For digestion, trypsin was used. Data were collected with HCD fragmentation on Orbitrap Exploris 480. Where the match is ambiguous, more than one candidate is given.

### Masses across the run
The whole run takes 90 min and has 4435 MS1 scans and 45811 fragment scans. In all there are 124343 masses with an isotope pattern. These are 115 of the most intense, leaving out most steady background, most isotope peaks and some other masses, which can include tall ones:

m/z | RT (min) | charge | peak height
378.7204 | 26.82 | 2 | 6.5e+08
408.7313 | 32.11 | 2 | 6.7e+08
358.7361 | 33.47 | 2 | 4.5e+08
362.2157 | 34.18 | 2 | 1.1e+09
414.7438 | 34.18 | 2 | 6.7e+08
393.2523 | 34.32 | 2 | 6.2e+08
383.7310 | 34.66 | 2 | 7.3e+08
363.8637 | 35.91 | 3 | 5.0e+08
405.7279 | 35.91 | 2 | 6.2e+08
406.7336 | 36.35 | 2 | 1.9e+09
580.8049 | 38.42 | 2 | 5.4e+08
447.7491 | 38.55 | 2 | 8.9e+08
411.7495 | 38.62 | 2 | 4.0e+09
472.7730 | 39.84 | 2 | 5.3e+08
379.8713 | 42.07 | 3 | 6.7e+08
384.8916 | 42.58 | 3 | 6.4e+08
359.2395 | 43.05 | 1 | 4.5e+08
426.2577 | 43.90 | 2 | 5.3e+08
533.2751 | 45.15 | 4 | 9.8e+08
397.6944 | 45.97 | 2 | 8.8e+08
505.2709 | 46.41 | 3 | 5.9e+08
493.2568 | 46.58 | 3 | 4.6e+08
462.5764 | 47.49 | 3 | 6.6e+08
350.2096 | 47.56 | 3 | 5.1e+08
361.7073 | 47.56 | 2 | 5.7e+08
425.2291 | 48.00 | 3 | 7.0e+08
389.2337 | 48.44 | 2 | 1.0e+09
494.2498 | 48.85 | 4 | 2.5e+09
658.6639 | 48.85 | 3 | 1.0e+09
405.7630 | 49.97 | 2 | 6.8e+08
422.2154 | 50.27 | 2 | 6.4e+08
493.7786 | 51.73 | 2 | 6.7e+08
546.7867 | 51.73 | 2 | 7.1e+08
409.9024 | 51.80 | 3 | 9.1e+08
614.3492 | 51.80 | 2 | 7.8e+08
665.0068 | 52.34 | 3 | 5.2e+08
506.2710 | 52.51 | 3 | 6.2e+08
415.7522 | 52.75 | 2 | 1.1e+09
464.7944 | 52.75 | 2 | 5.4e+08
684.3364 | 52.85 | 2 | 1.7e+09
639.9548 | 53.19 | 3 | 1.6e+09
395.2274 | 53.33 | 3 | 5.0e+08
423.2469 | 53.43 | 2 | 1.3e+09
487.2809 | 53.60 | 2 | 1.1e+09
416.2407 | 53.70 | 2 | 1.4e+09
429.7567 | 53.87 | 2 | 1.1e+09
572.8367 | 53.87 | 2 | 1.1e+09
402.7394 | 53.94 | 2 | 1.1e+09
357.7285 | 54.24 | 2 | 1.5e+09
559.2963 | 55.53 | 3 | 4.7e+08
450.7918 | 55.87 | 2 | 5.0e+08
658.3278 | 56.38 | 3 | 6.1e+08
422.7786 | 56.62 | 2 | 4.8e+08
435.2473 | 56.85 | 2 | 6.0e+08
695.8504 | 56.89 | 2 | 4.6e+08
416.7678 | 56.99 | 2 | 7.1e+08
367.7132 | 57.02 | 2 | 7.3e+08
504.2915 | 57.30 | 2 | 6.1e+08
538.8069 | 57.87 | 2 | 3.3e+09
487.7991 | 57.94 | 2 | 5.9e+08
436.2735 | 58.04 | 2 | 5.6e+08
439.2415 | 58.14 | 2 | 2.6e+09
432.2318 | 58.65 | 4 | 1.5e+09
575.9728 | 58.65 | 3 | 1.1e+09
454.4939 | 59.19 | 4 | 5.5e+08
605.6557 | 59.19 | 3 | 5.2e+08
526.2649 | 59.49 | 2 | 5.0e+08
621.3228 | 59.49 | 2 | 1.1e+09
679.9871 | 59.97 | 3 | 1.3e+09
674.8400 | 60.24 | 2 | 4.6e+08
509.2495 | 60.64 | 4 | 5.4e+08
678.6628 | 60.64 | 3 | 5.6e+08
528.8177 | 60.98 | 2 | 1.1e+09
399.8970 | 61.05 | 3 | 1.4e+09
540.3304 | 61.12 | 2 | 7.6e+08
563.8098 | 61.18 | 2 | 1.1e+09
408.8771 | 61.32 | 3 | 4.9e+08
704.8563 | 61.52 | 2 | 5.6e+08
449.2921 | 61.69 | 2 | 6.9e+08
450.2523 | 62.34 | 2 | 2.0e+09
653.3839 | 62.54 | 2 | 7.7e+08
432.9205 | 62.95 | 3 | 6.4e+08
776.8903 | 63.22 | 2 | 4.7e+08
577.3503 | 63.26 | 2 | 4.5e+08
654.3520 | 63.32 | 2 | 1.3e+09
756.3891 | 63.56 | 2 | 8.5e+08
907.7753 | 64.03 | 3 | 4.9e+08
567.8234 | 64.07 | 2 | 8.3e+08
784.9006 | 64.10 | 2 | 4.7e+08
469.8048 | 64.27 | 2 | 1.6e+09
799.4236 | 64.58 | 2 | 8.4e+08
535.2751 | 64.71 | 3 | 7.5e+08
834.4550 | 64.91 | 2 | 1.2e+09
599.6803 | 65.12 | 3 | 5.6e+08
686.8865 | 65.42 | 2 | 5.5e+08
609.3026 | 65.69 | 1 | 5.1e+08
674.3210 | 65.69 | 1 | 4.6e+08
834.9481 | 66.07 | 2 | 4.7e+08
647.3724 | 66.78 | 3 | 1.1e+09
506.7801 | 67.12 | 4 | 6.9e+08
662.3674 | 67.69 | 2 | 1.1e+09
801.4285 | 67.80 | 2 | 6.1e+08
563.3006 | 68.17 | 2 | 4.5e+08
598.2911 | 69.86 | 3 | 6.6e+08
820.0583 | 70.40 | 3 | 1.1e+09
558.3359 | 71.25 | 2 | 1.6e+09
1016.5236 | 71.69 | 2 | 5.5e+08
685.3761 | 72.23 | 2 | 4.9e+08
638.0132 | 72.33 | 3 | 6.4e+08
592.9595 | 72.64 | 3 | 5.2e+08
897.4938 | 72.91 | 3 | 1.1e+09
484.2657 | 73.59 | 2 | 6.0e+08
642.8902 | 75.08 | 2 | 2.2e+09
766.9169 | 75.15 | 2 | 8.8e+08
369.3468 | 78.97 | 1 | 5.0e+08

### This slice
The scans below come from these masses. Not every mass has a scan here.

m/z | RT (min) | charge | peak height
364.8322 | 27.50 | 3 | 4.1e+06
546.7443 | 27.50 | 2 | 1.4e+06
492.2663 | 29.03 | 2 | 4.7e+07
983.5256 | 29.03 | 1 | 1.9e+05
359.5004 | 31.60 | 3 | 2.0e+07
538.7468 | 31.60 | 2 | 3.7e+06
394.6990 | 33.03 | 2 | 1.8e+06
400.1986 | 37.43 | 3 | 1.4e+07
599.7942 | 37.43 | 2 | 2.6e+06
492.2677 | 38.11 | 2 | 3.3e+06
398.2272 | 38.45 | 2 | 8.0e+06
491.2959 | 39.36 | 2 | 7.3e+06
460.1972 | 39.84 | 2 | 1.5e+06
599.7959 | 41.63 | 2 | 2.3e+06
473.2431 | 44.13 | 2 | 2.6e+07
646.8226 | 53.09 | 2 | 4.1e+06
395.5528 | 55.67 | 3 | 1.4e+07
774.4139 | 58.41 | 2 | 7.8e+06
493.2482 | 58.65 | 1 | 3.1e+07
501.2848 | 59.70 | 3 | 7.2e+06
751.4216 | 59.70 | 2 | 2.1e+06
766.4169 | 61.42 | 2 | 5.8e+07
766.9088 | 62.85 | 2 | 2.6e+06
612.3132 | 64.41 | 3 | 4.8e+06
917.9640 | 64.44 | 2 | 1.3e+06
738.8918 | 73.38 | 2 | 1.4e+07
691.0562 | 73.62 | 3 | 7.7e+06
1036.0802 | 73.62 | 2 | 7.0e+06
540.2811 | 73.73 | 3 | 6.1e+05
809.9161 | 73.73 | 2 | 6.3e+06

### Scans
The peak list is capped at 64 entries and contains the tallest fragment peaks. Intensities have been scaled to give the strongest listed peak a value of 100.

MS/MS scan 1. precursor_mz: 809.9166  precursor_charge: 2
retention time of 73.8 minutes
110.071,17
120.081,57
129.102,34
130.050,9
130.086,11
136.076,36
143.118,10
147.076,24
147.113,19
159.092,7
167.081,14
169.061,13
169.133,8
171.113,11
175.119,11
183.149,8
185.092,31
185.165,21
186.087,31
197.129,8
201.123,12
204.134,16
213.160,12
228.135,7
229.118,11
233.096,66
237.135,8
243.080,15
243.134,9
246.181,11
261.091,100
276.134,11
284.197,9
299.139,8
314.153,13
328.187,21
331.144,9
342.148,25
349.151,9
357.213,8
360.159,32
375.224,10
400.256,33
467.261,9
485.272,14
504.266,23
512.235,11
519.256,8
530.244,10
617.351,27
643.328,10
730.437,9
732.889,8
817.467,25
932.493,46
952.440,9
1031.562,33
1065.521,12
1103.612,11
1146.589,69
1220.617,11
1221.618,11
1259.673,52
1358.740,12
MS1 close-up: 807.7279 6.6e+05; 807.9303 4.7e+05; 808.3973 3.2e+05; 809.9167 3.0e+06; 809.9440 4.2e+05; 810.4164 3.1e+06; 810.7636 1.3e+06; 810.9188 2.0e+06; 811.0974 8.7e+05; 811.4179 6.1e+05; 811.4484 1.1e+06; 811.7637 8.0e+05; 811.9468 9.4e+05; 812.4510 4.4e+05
Matched peaks: y1 +K 147.113, y2 +V 246.181, y3 +E 375.224, y4 +E 504.266, y5 +I 617.351, y6 +I 730.437, y7 +S 817.467, y8 +D 932.493, y9 +V 1031.562, y10 +D 1146.589, y11 +L 1259.673, y12 +V 1358.740, b2 +EM 261.091, b3 +V 360.159, y1-H2O 129.102, y1-NH3 130.086, y3-H2O 357.213, b2-H2O 243.080, b3-H2O 342.148, a2 233.096, int. VL-CO 185.165, int. SI 201.123, int. VL 213.160, int. LD 229.118, int. IE 243.134, int. VLD 328.187
Peptide: EMVLDVDSIIEEVK (prob. 99%)

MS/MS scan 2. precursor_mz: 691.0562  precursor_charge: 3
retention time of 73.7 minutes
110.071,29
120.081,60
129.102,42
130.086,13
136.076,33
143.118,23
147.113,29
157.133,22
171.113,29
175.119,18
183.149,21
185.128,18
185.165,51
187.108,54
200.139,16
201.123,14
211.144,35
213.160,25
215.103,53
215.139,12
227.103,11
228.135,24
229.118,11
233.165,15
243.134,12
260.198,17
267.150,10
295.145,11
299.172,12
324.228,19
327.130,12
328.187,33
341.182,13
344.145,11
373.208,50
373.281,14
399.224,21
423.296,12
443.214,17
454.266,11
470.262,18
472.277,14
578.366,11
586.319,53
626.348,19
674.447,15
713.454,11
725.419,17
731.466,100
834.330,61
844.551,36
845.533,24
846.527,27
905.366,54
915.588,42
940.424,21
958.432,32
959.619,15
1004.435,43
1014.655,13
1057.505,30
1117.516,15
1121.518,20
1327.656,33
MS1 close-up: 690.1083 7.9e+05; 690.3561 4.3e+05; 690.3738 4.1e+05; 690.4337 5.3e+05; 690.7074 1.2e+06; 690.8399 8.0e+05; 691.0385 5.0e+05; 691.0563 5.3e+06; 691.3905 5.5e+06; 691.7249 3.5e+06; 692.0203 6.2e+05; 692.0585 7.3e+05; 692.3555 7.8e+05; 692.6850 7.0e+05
Matched peaks: y1 +K 147.113, y2 +L 260.198, y3 +I 373.281, y6 +TTV 674.447, y7 +G 731.466, y8 +L 844.551, y9 +A 915.588, y10 +V 1014.655, b2 +VI 213.160, b3 +D 328.187, b4 +D 443.214, b9 958.432, b10 +V 1057.505, y1-H2O 129.102, y1-NH3 130.086, y7-H2O 713.454, b9-H2O 940.424, a2 185.165, int. IDD 344.145, int. LGTT 373.208, int. EVVA 399.224
Peptide: VIDDLEGSEVVALGTTVILK (prob. 99%)

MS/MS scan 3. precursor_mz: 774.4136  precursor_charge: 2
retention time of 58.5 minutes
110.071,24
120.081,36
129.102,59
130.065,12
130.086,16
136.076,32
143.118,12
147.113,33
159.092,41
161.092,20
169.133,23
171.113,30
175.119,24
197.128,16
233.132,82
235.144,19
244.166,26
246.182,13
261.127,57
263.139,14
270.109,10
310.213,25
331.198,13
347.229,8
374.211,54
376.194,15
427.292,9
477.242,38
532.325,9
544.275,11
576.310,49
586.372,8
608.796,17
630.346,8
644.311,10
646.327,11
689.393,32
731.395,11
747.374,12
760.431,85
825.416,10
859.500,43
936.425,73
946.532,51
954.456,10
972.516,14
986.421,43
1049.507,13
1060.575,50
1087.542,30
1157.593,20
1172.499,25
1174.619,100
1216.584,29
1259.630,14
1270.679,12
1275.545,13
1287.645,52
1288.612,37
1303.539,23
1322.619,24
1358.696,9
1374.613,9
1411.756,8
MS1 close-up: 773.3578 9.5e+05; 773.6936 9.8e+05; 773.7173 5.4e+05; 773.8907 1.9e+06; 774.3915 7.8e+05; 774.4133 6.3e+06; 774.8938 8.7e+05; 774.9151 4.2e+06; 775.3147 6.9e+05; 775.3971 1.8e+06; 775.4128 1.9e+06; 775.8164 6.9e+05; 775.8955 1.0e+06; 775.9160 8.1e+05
Matched peaks: y1 +R 175.119, y4 +GGS 376.194, y5 +T 477.242, y6 +V 576.310, y7 +I 689.393, y8 +A 760.431, y9 +V 859.500, y10 +S 946.532, y11 +N 1060.575, y12 +N 1174.619, b2 +M[Oxidation]L 261.127, b3 +L 374.211, b9 972.516, y12-NH3 1157.593, y13-NH3 1270.679, b2-CH4SO 197.128, b3-CH4SO 310.213, a2 233.132, int. VA-CO 143.118, int. VA 171.113
Peptide: M[Oxidation]LLNNSVAIVTGGSR (prob. 99%)

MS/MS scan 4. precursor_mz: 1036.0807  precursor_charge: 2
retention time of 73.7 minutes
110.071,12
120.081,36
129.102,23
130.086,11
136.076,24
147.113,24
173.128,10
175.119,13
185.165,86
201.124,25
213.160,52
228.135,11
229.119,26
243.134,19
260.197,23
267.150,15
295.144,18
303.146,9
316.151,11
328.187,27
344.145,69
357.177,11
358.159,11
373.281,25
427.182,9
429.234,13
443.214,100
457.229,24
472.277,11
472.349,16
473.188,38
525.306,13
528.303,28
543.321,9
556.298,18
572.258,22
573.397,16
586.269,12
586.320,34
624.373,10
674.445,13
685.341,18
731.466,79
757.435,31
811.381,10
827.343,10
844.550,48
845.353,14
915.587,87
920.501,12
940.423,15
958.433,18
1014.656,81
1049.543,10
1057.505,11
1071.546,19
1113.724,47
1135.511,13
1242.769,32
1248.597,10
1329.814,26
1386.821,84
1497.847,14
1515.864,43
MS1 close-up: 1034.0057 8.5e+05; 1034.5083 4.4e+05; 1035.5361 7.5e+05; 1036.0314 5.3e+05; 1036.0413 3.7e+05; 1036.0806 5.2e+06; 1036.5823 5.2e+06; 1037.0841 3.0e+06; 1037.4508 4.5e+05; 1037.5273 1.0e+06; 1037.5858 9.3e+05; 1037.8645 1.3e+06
Same neutral mass as scan 2, at another charge and at about the same time. Recurring here: that scan's y1, y2, y3, y6, y7, y8, y9 and y10.
Matched peaks: y1 +K 147.113, y2 +L 260.197, y3 +I 373.281, y4 +V 472.349, y5 +T 573.397, y6 +T 674.445, y7 +G 731.466, y8 +L 844.550, y9 +A 915.587, y10 +V 1014.656, y11 +V 1113.724, y12 +E 1242.769, y14 +GS 1386.821, y15 +E 1515.864, b2 +VI 213.160, b3 +D 328.187, b4 +D 443.214, b5 +L 556.298, b6 +E 685.341, b9 +GSE 958.433, b10 +V 1057.505, y1-H2O 129.102, y1-NH3 130.086, y15-H2O 1497.847, b8-H2O 811.381, b9-H2O 940.423, a2 185.165, a5 528.303, int. TV-CO 173.128, int. TV 201.124, int. ID 229.119, int. LE 243.134, int. SEV 316.151, int. IDD 344.145, int. DLE 358.159, int. IDDL 457.229, int. DDLE 473.188
Peptide: VIDDLEGSEVVALGTTVILK (prob. 99%)

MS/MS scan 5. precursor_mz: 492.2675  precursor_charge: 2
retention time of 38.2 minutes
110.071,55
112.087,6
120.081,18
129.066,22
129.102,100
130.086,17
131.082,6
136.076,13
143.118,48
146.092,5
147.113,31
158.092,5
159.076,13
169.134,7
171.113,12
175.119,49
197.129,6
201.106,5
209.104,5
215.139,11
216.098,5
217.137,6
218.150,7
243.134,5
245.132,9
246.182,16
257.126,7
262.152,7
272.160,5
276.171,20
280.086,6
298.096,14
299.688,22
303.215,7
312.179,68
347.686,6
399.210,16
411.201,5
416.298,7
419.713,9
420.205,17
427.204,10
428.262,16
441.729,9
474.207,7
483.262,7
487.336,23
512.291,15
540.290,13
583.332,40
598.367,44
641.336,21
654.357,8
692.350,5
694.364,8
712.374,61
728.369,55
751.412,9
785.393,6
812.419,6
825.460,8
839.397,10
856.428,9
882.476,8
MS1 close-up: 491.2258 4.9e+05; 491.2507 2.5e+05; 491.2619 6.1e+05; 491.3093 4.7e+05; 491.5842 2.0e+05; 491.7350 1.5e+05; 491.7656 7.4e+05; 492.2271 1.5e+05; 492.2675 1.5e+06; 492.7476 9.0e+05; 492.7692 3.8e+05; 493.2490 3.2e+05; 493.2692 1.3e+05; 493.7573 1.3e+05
Matched peaks: y1 +R 175.119, y2 +S 262.152, y3 +H 399.210, y4 +I 512.291, y5 +A 583.332, y6 +E 712.374, y7 +I 825.460, y8 +G 882.476, b2 +TG 159.076, b3 +I 272.160, y1-NH3 158.092, y6-H2O 694.364, y6-H2O 2+ 347.686, a2 131.082, p-H2O 2+ 483.262, immonium H 110.071, immonium R-NH3 112.087
Peptide: TGIEAIHSR (prob. 99%)

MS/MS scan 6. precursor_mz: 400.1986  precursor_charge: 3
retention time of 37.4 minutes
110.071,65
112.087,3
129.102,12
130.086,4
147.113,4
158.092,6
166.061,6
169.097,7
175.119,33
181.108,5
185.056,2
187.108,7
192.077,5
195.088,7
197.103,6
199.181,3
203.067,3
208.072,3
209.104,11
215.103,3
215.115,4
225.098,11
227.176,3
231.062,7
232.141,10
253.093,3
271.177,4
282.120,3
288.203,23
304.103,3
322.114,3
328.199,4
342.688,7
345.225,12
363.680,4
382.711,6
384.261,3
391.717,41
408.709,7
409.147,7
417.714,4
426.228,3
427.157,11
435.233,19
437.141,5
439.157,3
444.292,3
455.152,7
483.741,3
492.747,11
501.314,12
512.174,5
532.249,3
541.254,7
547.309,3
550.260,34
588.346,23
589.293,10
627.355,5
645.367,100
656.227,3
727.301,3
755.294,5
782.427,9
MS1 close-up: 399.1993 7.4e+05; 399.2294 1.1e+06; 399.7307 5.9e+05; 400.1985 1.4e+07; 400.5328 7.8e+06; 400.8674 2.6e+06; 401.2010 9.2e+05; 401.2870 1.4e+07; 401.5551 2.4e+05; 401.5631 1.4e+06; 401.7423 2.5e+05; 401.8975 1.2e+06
Matched peaks: y1 +R 175.119, y2 +G 232.141, y3 +L 345.225, y4 +V 444.292, y5 +G 501.314, y6 +S 588.346, y7 +G 645.367, y8 +H 782.427, y8 2+ 391.717, y9 2+ +S 435.233, y10 2+ +D 492.747, y11 2+ +D 550.260, b2 +VD 215.103, b8 755.294, y1-NH3 158.092, y2-NH3 215.115, y3-NH3 328.199, y7-H2O 627.355, y8-H2O 2+ 382.711, y9-H2O 2+ 426.228, y10-H2O 2+ 483.741, y11-H2O 2+ 541.254, a2 187.108, a8 727.301, int. DS-H2O 185.056, int. HG 195.088, int. SH-CO 197.103, int. DS 203.067, int. SH 225.098, int. DD 231.062, int. SHG 282.120, int. DDSH 455.152, immonium H 110.071, immonium R-NH3 112.087
Peptide: VDDSHGSGVLGR (prob. 99%)

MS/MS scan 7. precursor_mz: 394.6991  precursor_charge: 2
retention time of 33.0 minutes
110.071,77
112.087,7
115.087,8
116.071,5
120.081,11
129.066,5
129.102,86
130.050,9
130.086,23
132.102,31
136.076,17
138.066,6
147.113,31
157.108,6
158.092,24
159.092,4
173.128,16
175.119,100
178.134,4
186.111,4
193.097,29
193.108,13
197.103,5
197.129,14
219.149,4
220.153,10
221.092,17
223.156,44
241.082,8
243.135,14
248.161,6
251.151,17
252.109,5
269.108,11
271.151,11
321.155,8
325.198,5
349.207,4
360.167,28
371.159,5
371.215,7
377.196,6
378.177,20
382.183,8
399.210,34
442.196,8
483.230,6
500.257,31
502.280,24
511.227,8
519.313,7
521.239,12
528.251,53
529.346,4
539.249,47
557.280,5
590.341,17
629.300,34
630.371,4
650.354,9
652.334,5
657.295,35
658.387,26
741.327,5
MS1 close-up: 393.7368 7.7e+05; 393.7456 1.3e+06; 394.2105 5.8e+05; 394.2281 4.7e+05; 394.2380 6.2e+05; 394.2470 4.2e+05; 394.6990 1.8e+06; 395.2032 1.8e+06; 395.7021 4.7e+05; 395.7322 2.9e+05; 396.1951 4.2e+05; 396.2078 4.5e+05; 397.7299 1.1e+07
Matched peaks: y1 +I 132.102, b3 +RGG 271.151, b4 +Q 399.210, b5 +E 528.251, b6 +E 657.295, y2-H2O 243.135, b2-NH3 197.103, b4-NH3 382.183, b5-NH3 511.227, a4 371.215, a5 500.257, a6 629.300, immonium R-NH3 112.087
Peptide: RGGQEEI (prob. 90%)

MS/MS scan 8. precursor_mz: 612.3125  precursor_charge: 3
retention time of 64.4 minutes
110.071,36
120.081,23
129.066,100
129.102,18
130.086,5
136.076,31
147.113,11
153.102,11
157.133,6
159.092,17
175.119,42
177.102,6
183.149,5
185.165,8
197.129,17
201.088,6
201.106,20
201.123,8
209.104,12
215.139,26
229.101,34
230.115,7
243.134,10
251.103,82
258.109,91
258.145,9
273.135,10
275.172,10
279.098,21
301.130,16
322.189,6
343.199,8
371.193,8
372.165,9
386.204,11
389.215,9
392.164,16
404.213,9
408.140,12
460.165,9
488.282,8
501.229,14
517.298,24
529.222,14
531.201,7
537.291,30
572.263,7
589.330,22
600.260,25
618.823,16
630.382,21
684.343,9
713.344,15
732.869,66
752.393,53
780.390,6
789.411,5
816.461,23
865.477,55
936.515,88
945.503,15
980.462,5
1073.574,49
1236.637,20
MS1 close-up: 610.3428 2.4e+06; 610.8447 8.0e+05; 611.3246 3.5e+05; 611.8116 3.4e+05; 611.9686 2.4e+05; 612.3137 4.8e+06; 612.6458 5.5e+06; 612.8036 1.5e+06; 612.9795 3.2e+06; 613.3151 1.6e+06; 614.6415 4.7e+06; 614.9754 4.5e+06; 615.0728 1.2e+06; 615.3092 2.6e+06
Matched peaks: y1 +R 175.119, y3 +VD 389.215, y4 +V 488.282, y5 +T 589.330, y6 +Y 752.393, y7 +I 865.477, y8 +A 936.515, y9 +H 1073.574, y9 2+ 537.291, y10 +Y 1236.637, y10 2+ 618.823, y11 2+ +M 684.343, y12 2+ +P 732.869, y13 2+ +I 789.411, b2 +GA 129.066, b3 +E 258.109, b4 +I 371.193, a3 230.115, a4 343.199, int. AE 201.088, int. PM-CO 201.106, int. TV 201.123, int. HA 209.104, int. EI-CO 215.139, int. PM 229.101, int. EI 243.134, int. YH-CO 273.135, int. YH 301.130, int. HAI 322.189, int. YHA 372.165, int. PMY 392.164, int. PMYH 529.222, int. PMYHA 600.260, int. PMYHAI 713.344, immonium H 110.071, immonium Y 136.076
Peptide: GAEIPMYHAIYTVVDR (prob. 99%)
Probable second peptide in the scan: DYEWILEQK/2 at m/z 612.30, with y1 147.113, y2 275.172, b2 279.098, y3 404.213, b3 408.140, y4 517.298, y5 630.382, y6 816.461, y7 945.503

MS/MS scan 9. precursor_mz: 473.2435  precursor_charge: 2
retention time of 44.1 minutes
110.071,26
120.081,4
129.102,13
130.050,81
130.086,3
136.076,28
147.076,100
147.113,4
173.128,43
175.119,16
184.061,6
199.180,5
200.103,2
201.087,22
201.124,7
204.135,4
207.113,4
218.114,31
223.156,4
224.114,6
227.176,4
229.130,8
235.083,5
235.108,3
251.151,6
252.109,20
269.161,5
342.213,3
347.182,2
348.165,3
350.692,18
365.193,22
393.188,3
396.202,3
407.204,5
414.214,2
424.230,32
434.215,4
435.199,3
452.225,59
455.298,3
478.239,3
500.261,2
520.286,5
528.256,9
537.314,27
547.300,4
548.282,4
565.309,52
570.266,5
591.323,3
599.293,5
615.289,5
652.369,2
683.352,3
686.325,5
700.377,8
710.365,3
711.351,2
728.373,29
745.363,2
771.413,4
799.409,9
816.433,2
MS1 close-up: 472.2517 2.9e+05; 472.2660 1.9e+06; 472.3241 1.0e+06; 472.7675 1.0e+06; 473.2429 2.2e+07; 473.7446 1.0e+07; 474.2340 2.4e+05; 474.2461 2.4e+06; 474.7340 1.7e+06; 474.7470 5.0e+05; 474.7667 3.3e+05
Matched peaks: y1 +Q 147.076, y2 +A 218.114, y6 745.363, b2 +SL 201.124, b4 +NH 452.225, b5 +I 565.309, b6 +Y 728.373, b7 +A 799.409, y1-NH3 130.050, y2-H2O 200.103, y2-NH3 201.087, b4-H2O 434.215, b4-NH3 435.199, b5-H2O 547.300, b5-NH3 548.282, b6-H2O 710.365, b6-NH3 711.351, a2 173.128, a4 424.230, a5 537.314, a6 700.377, a7 771.413, int. YA-CO 207.113, int. HI-CO 223.156, int. NH-CO 224.114, int. YA 235.108, int. HI 251.151, int. NH 252.109, int. LNH 365.193, int. HIY 414.214, int. NHIY 528.256, immonium H 110.071, immonium Y 136.076
Peptide: SLNHIYAQ (prob. 98%)

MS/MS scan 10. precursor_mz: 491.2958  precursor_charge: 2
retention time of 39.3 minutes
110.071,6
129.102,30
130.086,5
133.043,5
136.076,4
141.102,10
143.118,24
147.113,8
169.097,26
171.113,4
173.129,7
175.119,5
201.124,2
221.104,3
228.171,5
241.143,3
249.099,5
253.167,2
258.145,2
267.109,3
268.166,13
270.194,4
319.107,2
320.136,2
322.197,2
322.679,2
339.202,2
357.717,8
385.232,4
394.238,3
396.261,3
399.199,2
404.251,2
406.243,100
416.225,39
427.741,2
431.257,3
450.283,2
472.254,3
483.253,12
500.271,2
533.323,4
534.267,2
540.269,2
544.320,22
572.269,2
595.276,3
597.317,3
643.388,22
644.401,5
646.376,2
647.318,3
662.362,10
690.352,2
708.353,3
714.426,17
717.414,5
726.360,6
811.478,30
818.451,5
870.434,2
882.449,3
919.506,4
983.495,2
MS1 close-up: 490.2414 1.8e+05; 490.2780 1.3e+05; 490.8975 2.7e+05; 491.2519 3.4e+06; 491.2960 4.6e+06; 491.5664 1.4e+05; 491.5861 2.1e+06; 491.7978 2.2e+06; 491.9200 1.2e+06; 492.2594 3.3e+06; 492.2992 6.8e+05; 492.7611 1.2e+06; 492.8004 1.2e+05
Matched peaks: y1 +R 175.119, y4 +PGS 416.225, y5 +K 544.320, y6 +V 643.388, y6 2+ 322.197, y7 +A 714.426, y7 2+ 357.717, y8 +P 811.478, y8 2+ 406.243, b2 +GI 171.113, b3 +P 268.166, b4 +A 339.202, y4-NH3 399.199, a2 143.118, int. PA-CO 141.102, int. PA 169.097, int. VK 228.171, int. PAVK 396.261
Peptide: GIPAVKPGSR (prob. 99%)

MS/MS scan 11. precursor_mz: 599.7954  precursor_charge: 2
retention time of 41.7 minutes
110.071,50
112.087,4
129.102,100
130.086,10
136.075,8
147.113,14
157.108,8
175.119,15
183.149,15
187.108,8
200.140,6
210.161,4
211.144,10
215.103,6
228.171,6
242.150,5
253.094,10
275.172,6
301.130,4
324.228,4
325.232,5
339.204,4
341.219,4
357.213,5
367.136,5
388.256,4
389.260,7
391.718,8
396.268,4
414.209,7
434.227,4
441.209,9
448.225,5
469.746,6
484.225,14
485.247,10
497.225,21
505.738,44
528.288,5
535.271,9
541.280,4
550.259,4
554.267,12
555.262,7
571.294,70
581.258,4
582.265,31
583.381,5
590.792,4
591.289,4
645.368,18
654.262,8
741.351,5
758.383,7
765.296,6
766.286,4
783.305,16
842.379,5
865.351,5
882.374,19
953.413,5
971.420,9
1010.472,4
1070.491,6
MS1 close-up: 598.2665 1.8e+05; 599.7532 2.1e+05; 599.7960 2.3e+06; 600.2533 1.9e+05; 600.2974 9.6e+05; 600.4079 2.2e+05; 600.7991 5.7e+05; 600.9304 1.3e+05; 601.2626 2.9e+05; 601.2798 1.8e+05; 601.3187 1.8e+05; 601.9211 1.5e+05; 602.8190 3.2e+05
The same neutral mass as scan 6, in a different charge state, but 4 min later. The peaks in common include scan 6's b2, y1, y7, y8 2+ and y11 2+.
Matched peaks: y1 +R 175.119, y7 645.368, y8 2+ +H 391.718, y11 2+ +DDS 550.259, b2 +VD 215.103, b10 2+ 484.225, y1-H2O 157.108, a2 187.108, p-H2O 2+ 590.792, immonium H 110.071, immonium R-NH3 112.087, p-H2O 2+ 13C 591.289
Peptide: VDDSHGSGVLGR (prob. 65%) / other (prob. 35%)

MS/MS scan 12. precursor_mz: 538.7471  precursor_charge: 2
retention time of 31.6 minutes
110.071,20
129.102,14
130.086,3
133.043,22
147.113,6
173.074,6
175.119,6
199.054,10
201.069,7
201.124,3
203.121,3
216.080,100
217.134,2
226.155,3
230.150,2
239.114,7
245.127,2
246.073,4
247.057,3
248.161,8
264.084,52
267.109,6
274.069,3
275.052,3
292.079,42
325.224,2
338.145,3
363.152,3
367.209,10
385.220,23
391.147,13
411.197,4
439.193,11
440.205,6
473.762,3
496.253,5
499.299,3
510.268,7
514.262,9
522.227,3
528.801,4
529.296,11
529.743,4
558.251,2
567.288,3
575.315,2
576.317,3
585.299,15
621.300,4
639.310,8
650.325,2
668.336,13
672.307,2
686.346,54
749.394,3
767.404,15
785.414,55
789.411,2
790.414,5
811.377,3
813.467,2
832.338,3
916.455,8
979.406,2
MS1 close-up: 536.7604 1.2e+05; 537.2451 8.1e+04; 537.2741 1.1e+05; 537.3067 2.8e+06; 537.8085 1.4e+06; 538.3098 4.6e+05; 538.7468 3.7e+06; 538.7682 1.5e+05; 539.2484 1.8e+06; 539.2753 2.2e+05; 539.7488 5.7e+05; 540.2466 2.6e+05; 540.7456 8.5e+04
Matched peaks: y1 +K 147.113, y2 +T 248.161, y3 +H 385.220, y4 +E 514.262, y5 +A 585.299, y6 +T 686.346, y7 +V 785.414, y8 +M 916.455, b2 +C[Carbamidomethyl]M 292.079, b3 +V 391.147, y1-H2O 129.102, y1-NH3 130.086, y2-H2O 230.150, y3-H2O 367.209, y4-H2O 496.253, y5-H2O 567.288, y6-H2O 668.336, y7-H2O 767.404, b2-H2O 274.069, a1 133.043, a2 264.084, a3 363.152, p-H2O 2+ 529.743, int. VT 201.124, int. HT 239.114, int. EH 267.109, int. AEH 338.145, int. TAEH 439.193, immonium H 110.071
Peptide: C[Carbamidomethyl]MVTAEHTK (prob. 99%)

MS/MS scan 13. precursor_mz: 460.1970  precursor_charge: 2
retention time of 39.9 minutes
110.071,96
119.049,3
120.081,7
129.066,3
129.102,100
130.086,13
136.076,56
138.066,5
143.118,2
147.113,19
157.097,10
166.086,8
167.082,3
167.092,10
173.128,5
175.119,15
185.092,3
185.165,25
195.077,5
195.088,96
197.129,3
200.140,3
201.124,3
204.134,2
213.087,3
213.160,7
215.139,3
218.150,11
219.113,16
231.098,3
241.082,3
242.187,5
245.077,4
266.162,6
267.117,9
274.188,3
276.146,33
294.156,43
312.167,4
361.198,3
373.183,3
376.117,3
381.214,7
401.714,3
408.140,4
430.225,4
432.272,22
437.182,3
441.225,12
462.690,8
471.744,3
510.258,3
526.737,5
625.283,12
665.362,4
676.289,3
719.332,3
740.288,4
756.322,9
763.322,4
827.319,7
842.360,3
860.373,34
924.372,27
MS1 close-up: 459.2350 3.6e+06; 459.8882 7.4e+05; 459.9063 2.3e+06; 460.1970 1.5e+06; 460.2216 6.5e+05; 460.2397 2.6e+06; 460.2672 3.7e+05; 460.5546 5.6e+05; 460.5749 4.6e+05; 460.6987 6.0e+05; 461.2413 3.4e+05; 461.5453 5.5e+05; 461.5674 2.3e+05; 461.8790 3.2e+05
Matched peaks: y1 +K 147.113, y2 +A 218.150, y3 +Y 381.214, y4 +E 510.258, y5 +D 625.283, y6 +M 756.322, y1-H2O 129.102, y1-NH3 130.086, y2-H2O 200.140, y2-NH3 201.124, a2 267.117, immonium Y 136.076
Peptide: YMDEYAK (prob. 95%)

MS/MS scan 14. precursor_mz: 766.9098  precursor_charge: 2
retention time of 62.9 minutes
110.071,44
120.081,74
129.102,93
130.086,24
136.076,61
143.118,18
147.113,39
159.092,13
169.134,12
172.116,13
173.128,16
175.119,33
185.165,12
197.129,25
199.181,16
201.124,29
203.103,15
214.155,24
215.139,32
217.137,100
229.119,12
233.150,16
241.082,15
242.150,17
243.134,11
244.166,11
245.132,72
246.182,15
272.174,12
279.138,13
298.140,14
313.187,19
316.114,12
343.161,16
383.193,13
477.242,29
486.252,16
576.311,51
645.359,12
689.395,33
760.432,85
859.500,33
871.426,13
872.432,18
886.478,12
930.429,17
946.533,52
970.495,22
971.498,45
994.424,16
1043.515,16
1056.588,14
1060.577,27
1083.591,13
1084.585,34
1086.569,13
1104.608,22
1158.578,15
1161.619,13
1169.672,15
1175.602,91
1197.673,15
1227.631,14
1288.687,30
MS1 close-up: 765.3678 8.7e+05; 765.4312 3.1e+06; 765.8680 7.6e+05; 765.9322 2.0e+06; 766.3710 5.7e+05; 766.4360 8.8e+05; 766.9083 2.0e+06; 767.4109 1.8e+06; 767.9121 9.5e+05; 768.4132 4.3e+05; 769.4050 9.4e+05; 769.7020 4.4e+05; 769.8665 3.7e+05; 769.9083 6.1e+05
Relative to scan 3, the neutral mass is about 15.01 Da lighter. The peaks in common include scan 3's y1, y5, y6, y7, y8, y9, y10 and y11.
Matched peaks: y1 +R 175.119, y5 477.242, y6 +V 576.311, y7 +I 689.395, y8 +A 760.432, y9 +V 859.500, y10 +S 946.533, y11 +N 1060.577, y12 +N[Deamidated] 1175.602, y13 +L 1288.687, b2 +ML 245.132, y12-NH3 1158.578, a2 217.137, int. LN[Deamidated]N 343.161
Peptide: MLLN[Deamidated]NSVAIVTGGSR (prob. 95%)

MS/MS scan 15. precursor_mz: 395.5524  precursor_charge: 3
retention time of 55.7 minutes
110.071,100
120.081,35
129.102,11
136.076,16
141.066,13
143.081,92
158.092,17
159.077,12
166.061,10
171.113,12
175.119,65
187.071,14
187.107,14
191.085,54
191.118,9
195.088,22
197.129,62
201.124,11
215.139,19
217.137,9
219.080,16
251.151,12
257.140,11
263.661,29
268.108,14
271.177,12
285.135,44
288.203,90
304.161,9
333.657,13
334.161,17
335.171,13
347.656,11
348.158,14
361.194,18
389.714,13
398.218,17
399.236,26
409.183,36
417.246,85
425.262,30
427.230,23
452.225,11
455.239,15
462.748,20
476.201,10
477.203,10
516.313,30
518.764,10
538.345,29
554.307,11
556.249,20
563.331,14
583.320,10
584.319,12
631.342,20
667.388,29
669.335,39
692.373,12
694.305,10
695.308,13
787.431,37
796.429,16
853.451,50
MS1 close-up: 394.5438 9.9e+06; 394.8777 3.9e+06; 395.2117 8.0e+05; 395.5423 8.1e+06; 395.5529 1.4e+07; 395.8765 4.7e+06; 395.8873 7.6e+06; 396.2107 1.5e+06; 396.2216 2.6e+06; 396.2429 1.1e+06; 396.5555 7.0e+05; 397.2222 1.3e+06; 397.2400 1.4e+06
Matched peaks: y1 +R 175.119, y2 +L 288.203, y3 +E 417.246, y4 +V 516.313, y5 +D 631.342, y7 +GV 787.431, y8 2+ +H 462.748, b3 +LFH 398.218, b4 +G 455.239, b5 +V 554.307, b6 +D 669.335, b6 2+ 335.171, y1-NH3 158.092, y2-NH3 271.177, y3-H2O 399.236, int. HG 195.088, int. FH-CO 257.140, int. FH 285.135, int. HGVD 409.183, immonium H 110.071, immonium F 120.081
Peptide: LFHGVDVELR (prob. 99%)
Probable second peptide in the scan: SMLGEELHLR/3 at m/z 395.54, with b2 219.080, y3 425.262, y4 538.345, y5 667.388, y6 796.429, y7 853.451

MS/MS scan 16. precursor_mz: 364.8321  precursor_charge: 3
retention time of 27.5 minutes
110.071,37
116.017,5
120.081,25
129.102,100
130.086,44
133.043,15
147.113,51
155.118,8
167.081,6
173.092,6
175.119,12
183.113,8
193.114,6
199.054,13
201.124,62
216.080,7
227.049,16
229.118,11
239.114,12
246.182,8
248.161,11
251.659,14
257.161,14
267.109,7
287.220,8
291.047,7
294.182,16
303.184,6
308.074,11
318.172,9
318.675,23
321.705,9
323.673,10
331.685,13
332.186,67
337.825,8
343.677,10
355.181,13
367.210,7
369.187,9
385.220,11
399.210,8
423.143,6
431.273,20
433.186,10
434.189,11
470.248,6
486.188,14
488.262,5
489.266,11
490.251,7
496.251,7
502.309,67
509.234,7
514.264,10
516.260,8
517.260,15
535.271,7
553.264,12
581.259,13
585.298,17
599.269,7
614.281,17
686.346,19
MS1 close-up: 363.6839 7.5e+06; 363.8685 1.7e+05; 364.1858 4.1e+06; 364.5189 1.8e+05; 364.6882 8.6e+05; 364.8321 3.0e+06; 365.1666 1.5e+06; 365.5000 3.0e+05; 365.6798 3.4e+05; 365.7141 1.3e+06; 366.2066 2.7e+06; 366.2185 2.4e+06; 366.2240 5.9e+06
Against scan 12, the neutral mass is about 15.99 Da heavier. Shared peaks include that scan's y1, y2, y3, y4, y5 and y6. Moved by the same mass: that scan's b2 to 308.074.
Matched peaks: y1 +K 147.113, y2 +T 248.161, y3 +H 385.220, y3 2+ 193.114, y4 +E 514.264, y5 +A 585.298, y6 +T 686.346, y6 2+ 343.677, b2 +C[Carbamidomethyl]M[Oxidation] 308.074, y1-H2O 129.102, y1-NH3 130.086, y3-H2O 367.210, y4-H2O 496.251, a1 133.043, immonium H 110.071
Peptide: C[Carbamidomethyl]M[Oxidation]VTAEHTK (prob. 99%)

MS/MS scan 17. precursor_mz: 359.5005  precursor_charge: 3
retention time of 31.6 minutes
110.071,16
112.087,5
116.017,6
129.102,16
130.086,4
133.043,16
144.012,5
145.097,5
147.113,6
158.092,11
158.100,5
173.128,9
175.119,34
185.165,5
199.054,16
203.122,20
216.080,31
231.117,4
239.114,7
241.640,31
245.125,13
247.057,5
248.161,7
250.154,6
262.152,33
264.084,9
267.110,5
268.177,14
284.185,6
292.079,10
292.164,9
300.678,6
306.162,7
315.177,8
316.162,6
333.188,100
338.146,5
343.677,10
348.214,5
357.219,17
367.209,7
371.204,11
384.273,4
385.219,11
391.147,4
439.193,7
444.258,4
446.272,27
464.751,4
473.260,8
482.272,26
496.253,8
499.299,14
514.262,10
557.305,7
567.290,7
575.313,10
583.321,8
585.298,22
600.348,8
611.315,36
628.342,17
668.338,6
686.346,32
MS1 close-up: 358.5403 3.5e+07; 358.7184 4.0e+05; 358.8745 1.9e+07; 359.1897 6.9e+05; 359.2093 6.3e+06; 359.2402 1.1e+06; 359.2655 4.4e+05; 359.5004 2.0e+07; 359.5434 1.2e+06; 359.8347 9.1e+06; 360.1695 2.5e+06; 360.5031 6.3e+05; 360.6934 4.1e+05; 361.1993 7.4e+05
Same neutral mass as scan 12, at another charge and at about the same time. The peaks in common include scan 12's b2, b3, y1, y2, y3, y4, y5 and y6.
Matched peaks: y1 +K 147.113, y2 +T 248.161, y3 +H 385.219, y4 +E 514.262, y5 +A 585.298, y6 +T 686.346, y6 2+ 343.677, b2 +C[Carbamidomethyl]M 292.079, b3 +V 391.147, y1-H2O 129.102, y1-NH3 130.086, y3-H2O 367.209, y4-H2O 496.253, y5-H2O 567.290, y6-H2O 668.338, a1 133.043, a2 264.084, int. AEH 338.146, int. TAEH 439.193, immonium H 110.071
Peptide: C[Carbamidomethyl]MVTAEHTK (prob. 99%)
Probable second peptide in the scan: KRVDELASR/3 at m/z 358.54, with y1 175.119, y2 262.152, y3 333.188, b3 384.273, y4 446.272, b4 499.299, y5 575.313, b5 628.342

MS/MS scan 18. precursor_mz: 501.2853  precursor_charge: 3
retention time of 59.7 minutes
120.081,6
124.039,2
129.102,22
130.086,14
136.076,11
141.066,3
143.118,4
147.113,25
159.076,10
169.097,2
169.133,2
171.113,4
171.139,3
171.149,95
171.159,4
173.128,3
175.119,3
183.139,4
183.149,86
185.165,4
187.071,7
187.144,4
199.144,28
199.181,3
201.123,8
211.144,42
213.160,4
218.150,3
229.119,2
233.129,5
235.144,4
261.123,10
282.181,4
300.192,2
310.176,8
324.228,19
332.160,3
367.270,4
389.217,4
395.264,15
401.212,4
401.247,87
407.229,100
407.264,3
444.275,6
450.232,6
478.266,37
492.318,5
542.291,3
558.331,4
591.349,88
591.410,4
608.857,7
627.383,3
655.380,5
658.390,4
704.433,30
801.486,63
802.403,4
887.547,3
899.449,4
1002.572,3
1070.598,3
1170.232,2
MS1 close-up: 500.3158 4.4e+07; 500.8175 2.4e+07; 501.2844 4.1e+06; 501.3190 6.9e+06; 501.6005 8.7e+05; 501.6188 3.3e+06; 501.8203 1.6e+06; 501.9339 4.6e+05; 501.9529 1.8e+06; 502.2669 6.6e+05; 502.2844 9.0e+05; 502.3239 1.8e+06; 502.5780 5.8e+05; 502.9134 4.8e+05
Matched peaks: y1 +K 147.113, y2 +A 218.150, y8 887.547, y8 2+ 444.275, y9 +D 1002.572, y10 2+ +L 558.331, y11 2+ +T 608.857, y12 2+ +V 658.390, b2 +GE 187.071, y1-H2O 129.102, y1-NH3 130.086, y2-NH3 201.123, y3-NH3 300.192, a2 159.076, immonium F 120.081
Peptide: GEVTLDFRPIGVAK (prob. 90%)

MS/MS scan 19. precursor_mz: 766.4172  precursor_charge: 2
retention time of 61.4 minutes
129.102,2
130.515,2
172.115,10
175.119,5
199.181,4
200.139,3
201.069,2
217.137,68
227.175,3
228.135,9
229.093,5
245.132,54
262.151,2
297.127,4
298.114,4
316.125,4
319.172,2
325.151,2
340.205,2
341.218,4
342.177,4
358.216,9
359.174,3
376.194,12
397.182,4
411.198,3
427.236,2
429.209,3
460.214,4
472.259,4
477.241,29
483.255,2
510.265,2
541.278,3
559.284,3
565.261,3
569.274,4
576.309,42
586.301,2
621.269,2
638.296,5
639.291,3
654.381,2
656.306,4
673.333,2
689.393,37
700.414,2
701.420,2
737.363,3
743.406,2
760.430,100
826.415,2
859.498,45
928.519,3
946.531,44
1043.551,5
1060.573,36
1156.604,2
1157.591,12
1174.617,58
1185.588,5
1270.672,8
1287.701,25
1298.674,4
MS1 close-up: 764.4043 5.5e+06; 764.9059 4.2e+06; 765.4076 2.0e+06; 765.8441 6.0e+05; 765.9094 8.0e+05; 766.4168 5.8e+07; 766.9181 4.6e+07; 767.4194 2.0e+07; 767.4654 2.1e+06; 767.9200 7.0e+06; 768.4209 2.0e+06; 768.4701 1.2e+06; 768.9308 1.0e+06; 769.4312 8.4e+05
Relative to scan 14, the neutral mass is about 0.99 Da lighter. Recurring here: scan 14's y1, y5, y6, y7, y8, y9, y10 and y11. Moved by the same mass: scan 14's y12 to 1174.617, y13 to 1287.701.
Matched peaks: y1 +R 175.119, y2 +S 262.151, y3 +G 319.172, y4 +G 376.194, y5 +T 477.241, y6 +V 576.309, y7 +I 689.393, y8 +A 760.430, y9 +V 859.498, y10 +S 946.531, y11 +N 1060.573, y12 +N 1174.617, y13 +L 1287.701, b2 +ML 245.132, b3 +L 358.216, b4 +N 472.259, b5 +N 586.301, b6 +S 673.333, b13 1270.672, y5-NH3 460.214, y6-NH3 559.284, y8-NH3 743.406, y10-H2O 928.519, y11-NH3 1043.551, y12-H2O 1156.604, y12-NH3 1157.591, b3-H2O 340.205, b5-NH3 569.274, b6-NH3 656.306, b8-NH3 826.415, a2 217.137, int. LL-CO 199.181, int. LN-CO 200.139, int. LL 227.175, int. LN 228.135, int. NN 229.093, int. NNS-H2O 298.114, int. NNS 316.125, int. LLN 341.218, int. LNN 342.177, int. LNNS 429.209
Peptide: MLLNNSVAIVTGGSR (prob. 99%)

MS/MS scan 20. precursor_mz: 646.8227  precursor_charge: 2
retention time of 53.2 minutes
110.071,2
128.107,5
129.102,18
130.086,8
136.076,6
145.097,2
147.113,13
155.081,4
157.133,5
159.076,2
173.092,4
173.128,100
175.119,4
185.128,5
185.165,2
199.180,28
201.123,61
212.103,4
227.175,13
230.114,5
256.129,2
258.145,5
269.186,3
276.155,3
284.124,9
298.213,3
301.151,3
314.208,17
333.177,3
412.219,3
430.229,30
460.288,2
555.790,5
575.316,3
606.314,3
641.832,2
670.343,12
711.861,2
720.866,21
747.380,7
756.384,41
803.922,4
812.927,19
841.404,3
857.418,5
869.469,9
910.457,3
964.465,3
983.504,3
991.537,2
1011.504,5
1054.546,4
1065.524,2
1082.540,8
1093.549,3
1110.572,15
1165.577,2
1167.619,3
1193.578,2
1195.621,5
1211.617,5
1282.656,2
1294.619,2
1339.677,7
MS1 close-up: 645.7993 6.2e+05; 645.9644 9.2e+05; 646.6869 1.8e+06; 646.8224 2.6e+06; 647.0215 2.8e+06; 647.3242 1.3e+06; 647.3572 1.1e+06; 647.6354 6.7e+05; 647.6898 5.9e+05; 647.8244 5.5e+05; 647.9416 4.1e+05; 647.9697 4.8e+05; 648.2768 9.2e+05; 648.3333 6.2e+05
Matched peaks: no ion series assigned
Peptide: not identified
Seems to contain ions of: TVIIATGATPRPIGC[Carbamidomethyl]PGEK/3 at m/z 646.69, with y1 147.113, b2 201.123, y2 276.155, b3 314.208, y3 333.177, y4 430.229, y8 857.418, y10 1110.572, y11 1211.617, y12 1282.656, y13 1339.677

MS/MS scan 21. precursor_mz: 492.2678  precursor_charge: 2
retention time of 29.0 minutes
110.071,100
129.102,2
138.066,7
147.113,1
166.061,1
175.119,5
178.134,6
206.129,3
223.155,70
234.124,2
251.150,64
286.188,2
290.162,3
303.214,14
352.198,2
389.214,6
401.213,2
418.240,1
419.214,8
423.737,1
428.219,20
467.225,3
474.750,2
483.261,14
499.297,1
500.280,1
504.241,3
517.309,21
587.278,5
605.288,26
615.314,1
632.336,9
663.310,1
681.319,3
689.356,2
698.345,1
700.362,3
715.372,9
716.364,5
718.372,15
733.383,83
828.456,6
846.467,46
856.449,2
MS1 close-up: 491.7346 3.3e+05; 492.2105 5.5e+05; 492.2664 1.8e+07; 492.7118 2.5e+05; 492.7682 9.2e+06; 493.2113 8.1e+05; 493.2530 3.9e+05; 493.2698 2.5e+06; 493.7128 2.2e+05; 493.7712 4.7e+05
Matched peaks: y1 +K 147.113, y2 +R 303.214, y3 +D 418.240, y4 +V 517.309, y5 +D 632.336, y6 +T 733.383, y7 +L 846.467, y7 2+ 423.737, b2 +HL 251.150, b3 +T 352.198, b4 +D 467.225, b6 +VD 681.319, b7 2+ +R 419.214, y1-H2O 129.102, y2-NH3 286.188, y3-NH3 401.213, y4-H2O 499.297, y4-NH3 500.280, y5-NH3 615.314, y6-H2O 715.372, y7-H2O 828.456, b6-H2O 663.310, a2 223.155, p-H2O 2+ 483.261, immonium H 110.071
Peptide: HLTDVDRK (prob. 99%)

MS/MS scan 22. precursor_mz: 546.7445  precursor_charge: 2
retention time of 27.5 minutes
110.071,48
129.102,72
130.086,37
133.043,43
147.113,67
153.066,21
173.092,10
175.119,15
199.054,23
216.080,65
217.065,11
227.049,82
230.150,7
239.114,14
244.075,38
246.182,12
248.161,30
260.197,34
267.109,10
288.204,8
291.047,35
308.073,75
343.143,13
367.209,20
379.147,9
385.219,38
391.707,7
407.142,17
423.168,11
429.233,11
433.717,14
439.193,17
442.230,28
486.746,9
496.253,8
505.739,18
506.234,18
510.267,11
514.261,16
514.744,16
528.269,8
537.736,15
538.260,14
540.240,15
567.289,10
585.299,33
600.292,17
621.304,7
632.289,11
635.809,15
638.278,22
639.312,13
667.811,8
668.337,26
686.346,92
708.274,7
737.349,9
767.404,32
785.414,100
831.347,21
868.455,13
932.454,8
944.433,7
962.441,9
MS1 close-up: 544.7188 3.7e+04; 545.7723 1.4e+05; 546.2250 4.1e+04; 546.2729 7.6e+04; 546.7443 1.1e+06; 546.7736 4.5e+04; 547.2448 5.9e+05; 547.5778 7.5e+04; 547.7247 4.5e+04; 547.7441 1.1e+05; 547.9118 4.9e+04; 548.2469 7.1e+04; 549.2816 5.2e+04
Same neutral mass as scan 16, in a different charge state and at about the same time. The peaks in common include scan 16's b2, y1, y2, y3, y4, y5 and y6.
Matched peaks: y1 +K 147.113, y2 +T 248.161, y3 +H 385.219, y4 +E 514.261, y5 +A 585.299, y6 +T 686.346, y7 +V 785.414, y8 +M[Oxidation] 932.454, b2 +C[Carbamidomethyl]M[Oxidation] 308.073, b3 +V 407.142, b6 +TAE 708.274, b7 2+ +H 423.168, y1-H2O 129.102, y1-NH3 130.086, y2-H2O 230.150, y3-H2O 367.209, y4-H2O 496.253, y5-H2O 567.289, y6-H2O 668.337, y7-H2O 767.404, y8-CH4SO 868.455, b2-CH4SO 244.075, b3-CH4SO 343.143, a1 133.043, a3 379.147, p-CH4SO 2+ 514.744, p-H2O 2+ 537.736, int. TA 173.092, int. HT 239.114, int. EH 267.109, int. TAEH 439.193, immonium H 110.071
Peptide: C[Carbamidomethyl]M[Oxidation]VTAEHTK (prob. 99%)

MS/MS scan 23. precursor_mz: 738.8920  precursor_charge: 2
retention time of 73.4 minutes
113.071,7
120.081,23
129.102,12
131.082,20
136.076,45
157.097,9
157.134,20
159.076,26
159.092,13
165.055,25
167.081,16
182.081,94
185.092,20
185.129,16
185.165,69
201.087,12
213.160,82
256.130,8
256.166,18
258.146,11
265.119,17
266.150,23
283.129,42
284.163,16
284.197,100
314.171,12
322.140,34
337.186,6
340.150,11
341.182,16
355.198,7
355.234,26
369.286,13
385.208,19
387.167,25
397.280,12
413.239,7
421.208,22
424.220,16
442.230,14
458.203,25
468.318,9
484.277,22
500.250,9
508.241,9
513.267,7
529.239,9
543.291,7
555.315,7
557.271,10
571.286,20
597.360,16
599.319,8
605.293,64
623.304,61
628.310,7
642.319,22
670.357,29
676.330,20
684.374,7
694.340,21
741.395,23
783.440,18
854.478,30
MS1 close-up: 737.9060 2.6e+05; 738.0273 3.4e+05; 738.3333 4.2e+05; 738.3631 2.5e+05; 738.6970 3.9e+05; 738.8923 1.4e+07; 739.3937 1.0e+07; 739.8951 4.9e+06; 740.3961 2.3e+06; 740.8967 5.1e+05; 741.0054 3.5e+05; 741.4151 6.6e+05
Matched peaks: y1 +Y 182.081, y2 +T 283.129, y3 +G 340.150, y6 +PSV 623.304, y7 +A 694.340, b2 +IV 213.160, b3 +A 284.197, b4 +I 397.280, b5 +A 468.318, b6 +E 597.360, b7 +W 783.440, b8 +A 854.478, y2-H2O 265.119, y3-H2O 322.140, y4-H2O 421.208, y5-H2O 508.241, y6-H2O 605.293, y7-H2O 676.330, a2 185.165, a4 369.286, int. VG-CO 129.102, int. GT-CO 131.082, int. VG 157.097, int. AI-CO 157.134, int. GT 159.076, int. PS-H2O 167.081, int. PS 185.092, int. AI 185.129, int. AE 201.087, int. APS 256.130, int. AIA 256.166, int. VGT 258.146, int. PSV-H2O 266.150, int. PSV 284.163, int. IAE 314.171, int. PSVG 341.182, int. APSV 355.198, int. VAIA 355.234, int. AIAE 385.208, int. AEW 387.167, int. PSVGT 442.230, int. AEWA 458.203, int. IAEW 500.250, immonium Y 136.076, immonium W 159.092
Peptide: IVAIAEWAPSVGTY (prob. 99%)

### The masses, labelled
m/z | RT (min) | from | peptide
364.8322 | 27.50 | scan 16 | C[Carbamidomethyl]M[Oxidation]VTAEHTK
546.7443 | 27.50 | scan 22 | C[Carbamidomethyl]M[Oxidation]VTAEHTK
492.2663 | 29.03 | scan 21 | HLTDVDRK
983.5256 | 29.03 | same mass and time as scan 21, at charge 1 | HLTDVDRK
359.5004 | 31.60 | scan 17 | C[Carbamidomethyl]MVTAEHTK
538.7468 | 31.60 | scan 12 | C[Carbamidomethyl]MVTAEHTK
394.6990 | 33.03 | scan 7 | RGGQEEI
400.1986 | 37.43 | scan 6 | VDDSHGSGVLGR
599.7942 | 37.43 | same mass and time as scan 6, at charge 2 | VDDSHGSGVLGR
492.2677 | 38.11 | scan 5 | TGIEAIHSR
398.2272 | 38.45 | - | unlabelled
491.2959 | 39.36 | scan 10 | GIPAVKPGSR
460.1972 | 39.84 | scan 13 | YMDEYAK
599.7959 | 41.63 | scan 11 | VDDSHGSGVLGR (uncertain)
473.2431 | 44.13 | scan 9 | SLNHIYAQ
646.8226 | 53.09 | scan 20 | unlabelled
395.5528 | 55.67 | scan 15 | LFHGVDVELR
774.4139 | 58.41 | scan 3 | M[Oxidation]LLNNSVAIVTGGSR
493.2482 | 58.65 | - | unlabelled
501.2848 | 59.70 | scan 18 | GEVTLDFRPIGVAK
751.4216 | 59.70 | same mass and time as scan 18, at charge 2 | GEVTLDFRPIGVAK
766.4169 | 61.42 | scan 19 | MLLNNSVAIVTGGSR
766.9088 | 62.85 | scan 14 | MLLN[Deamidated]NSVAIVTGGSR
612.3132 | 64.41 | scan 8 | GAEIPMYHAIYTVVDR
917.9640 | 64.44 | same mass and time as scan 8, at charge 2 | GAEIPMYHAIYTVVDR
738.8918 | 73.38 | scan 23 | IVAIAEWAPSVGTY
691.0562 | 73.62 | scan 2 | VIDDLEGSEVVALGTTVILK
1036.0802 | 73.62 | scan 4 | VIDDLEGSEVVALGTTVILK
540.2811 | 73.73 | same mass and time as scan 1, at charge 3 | EMVLDVDSIIEEVK
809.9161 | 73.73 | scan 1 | EMVLDVDSIIEEVK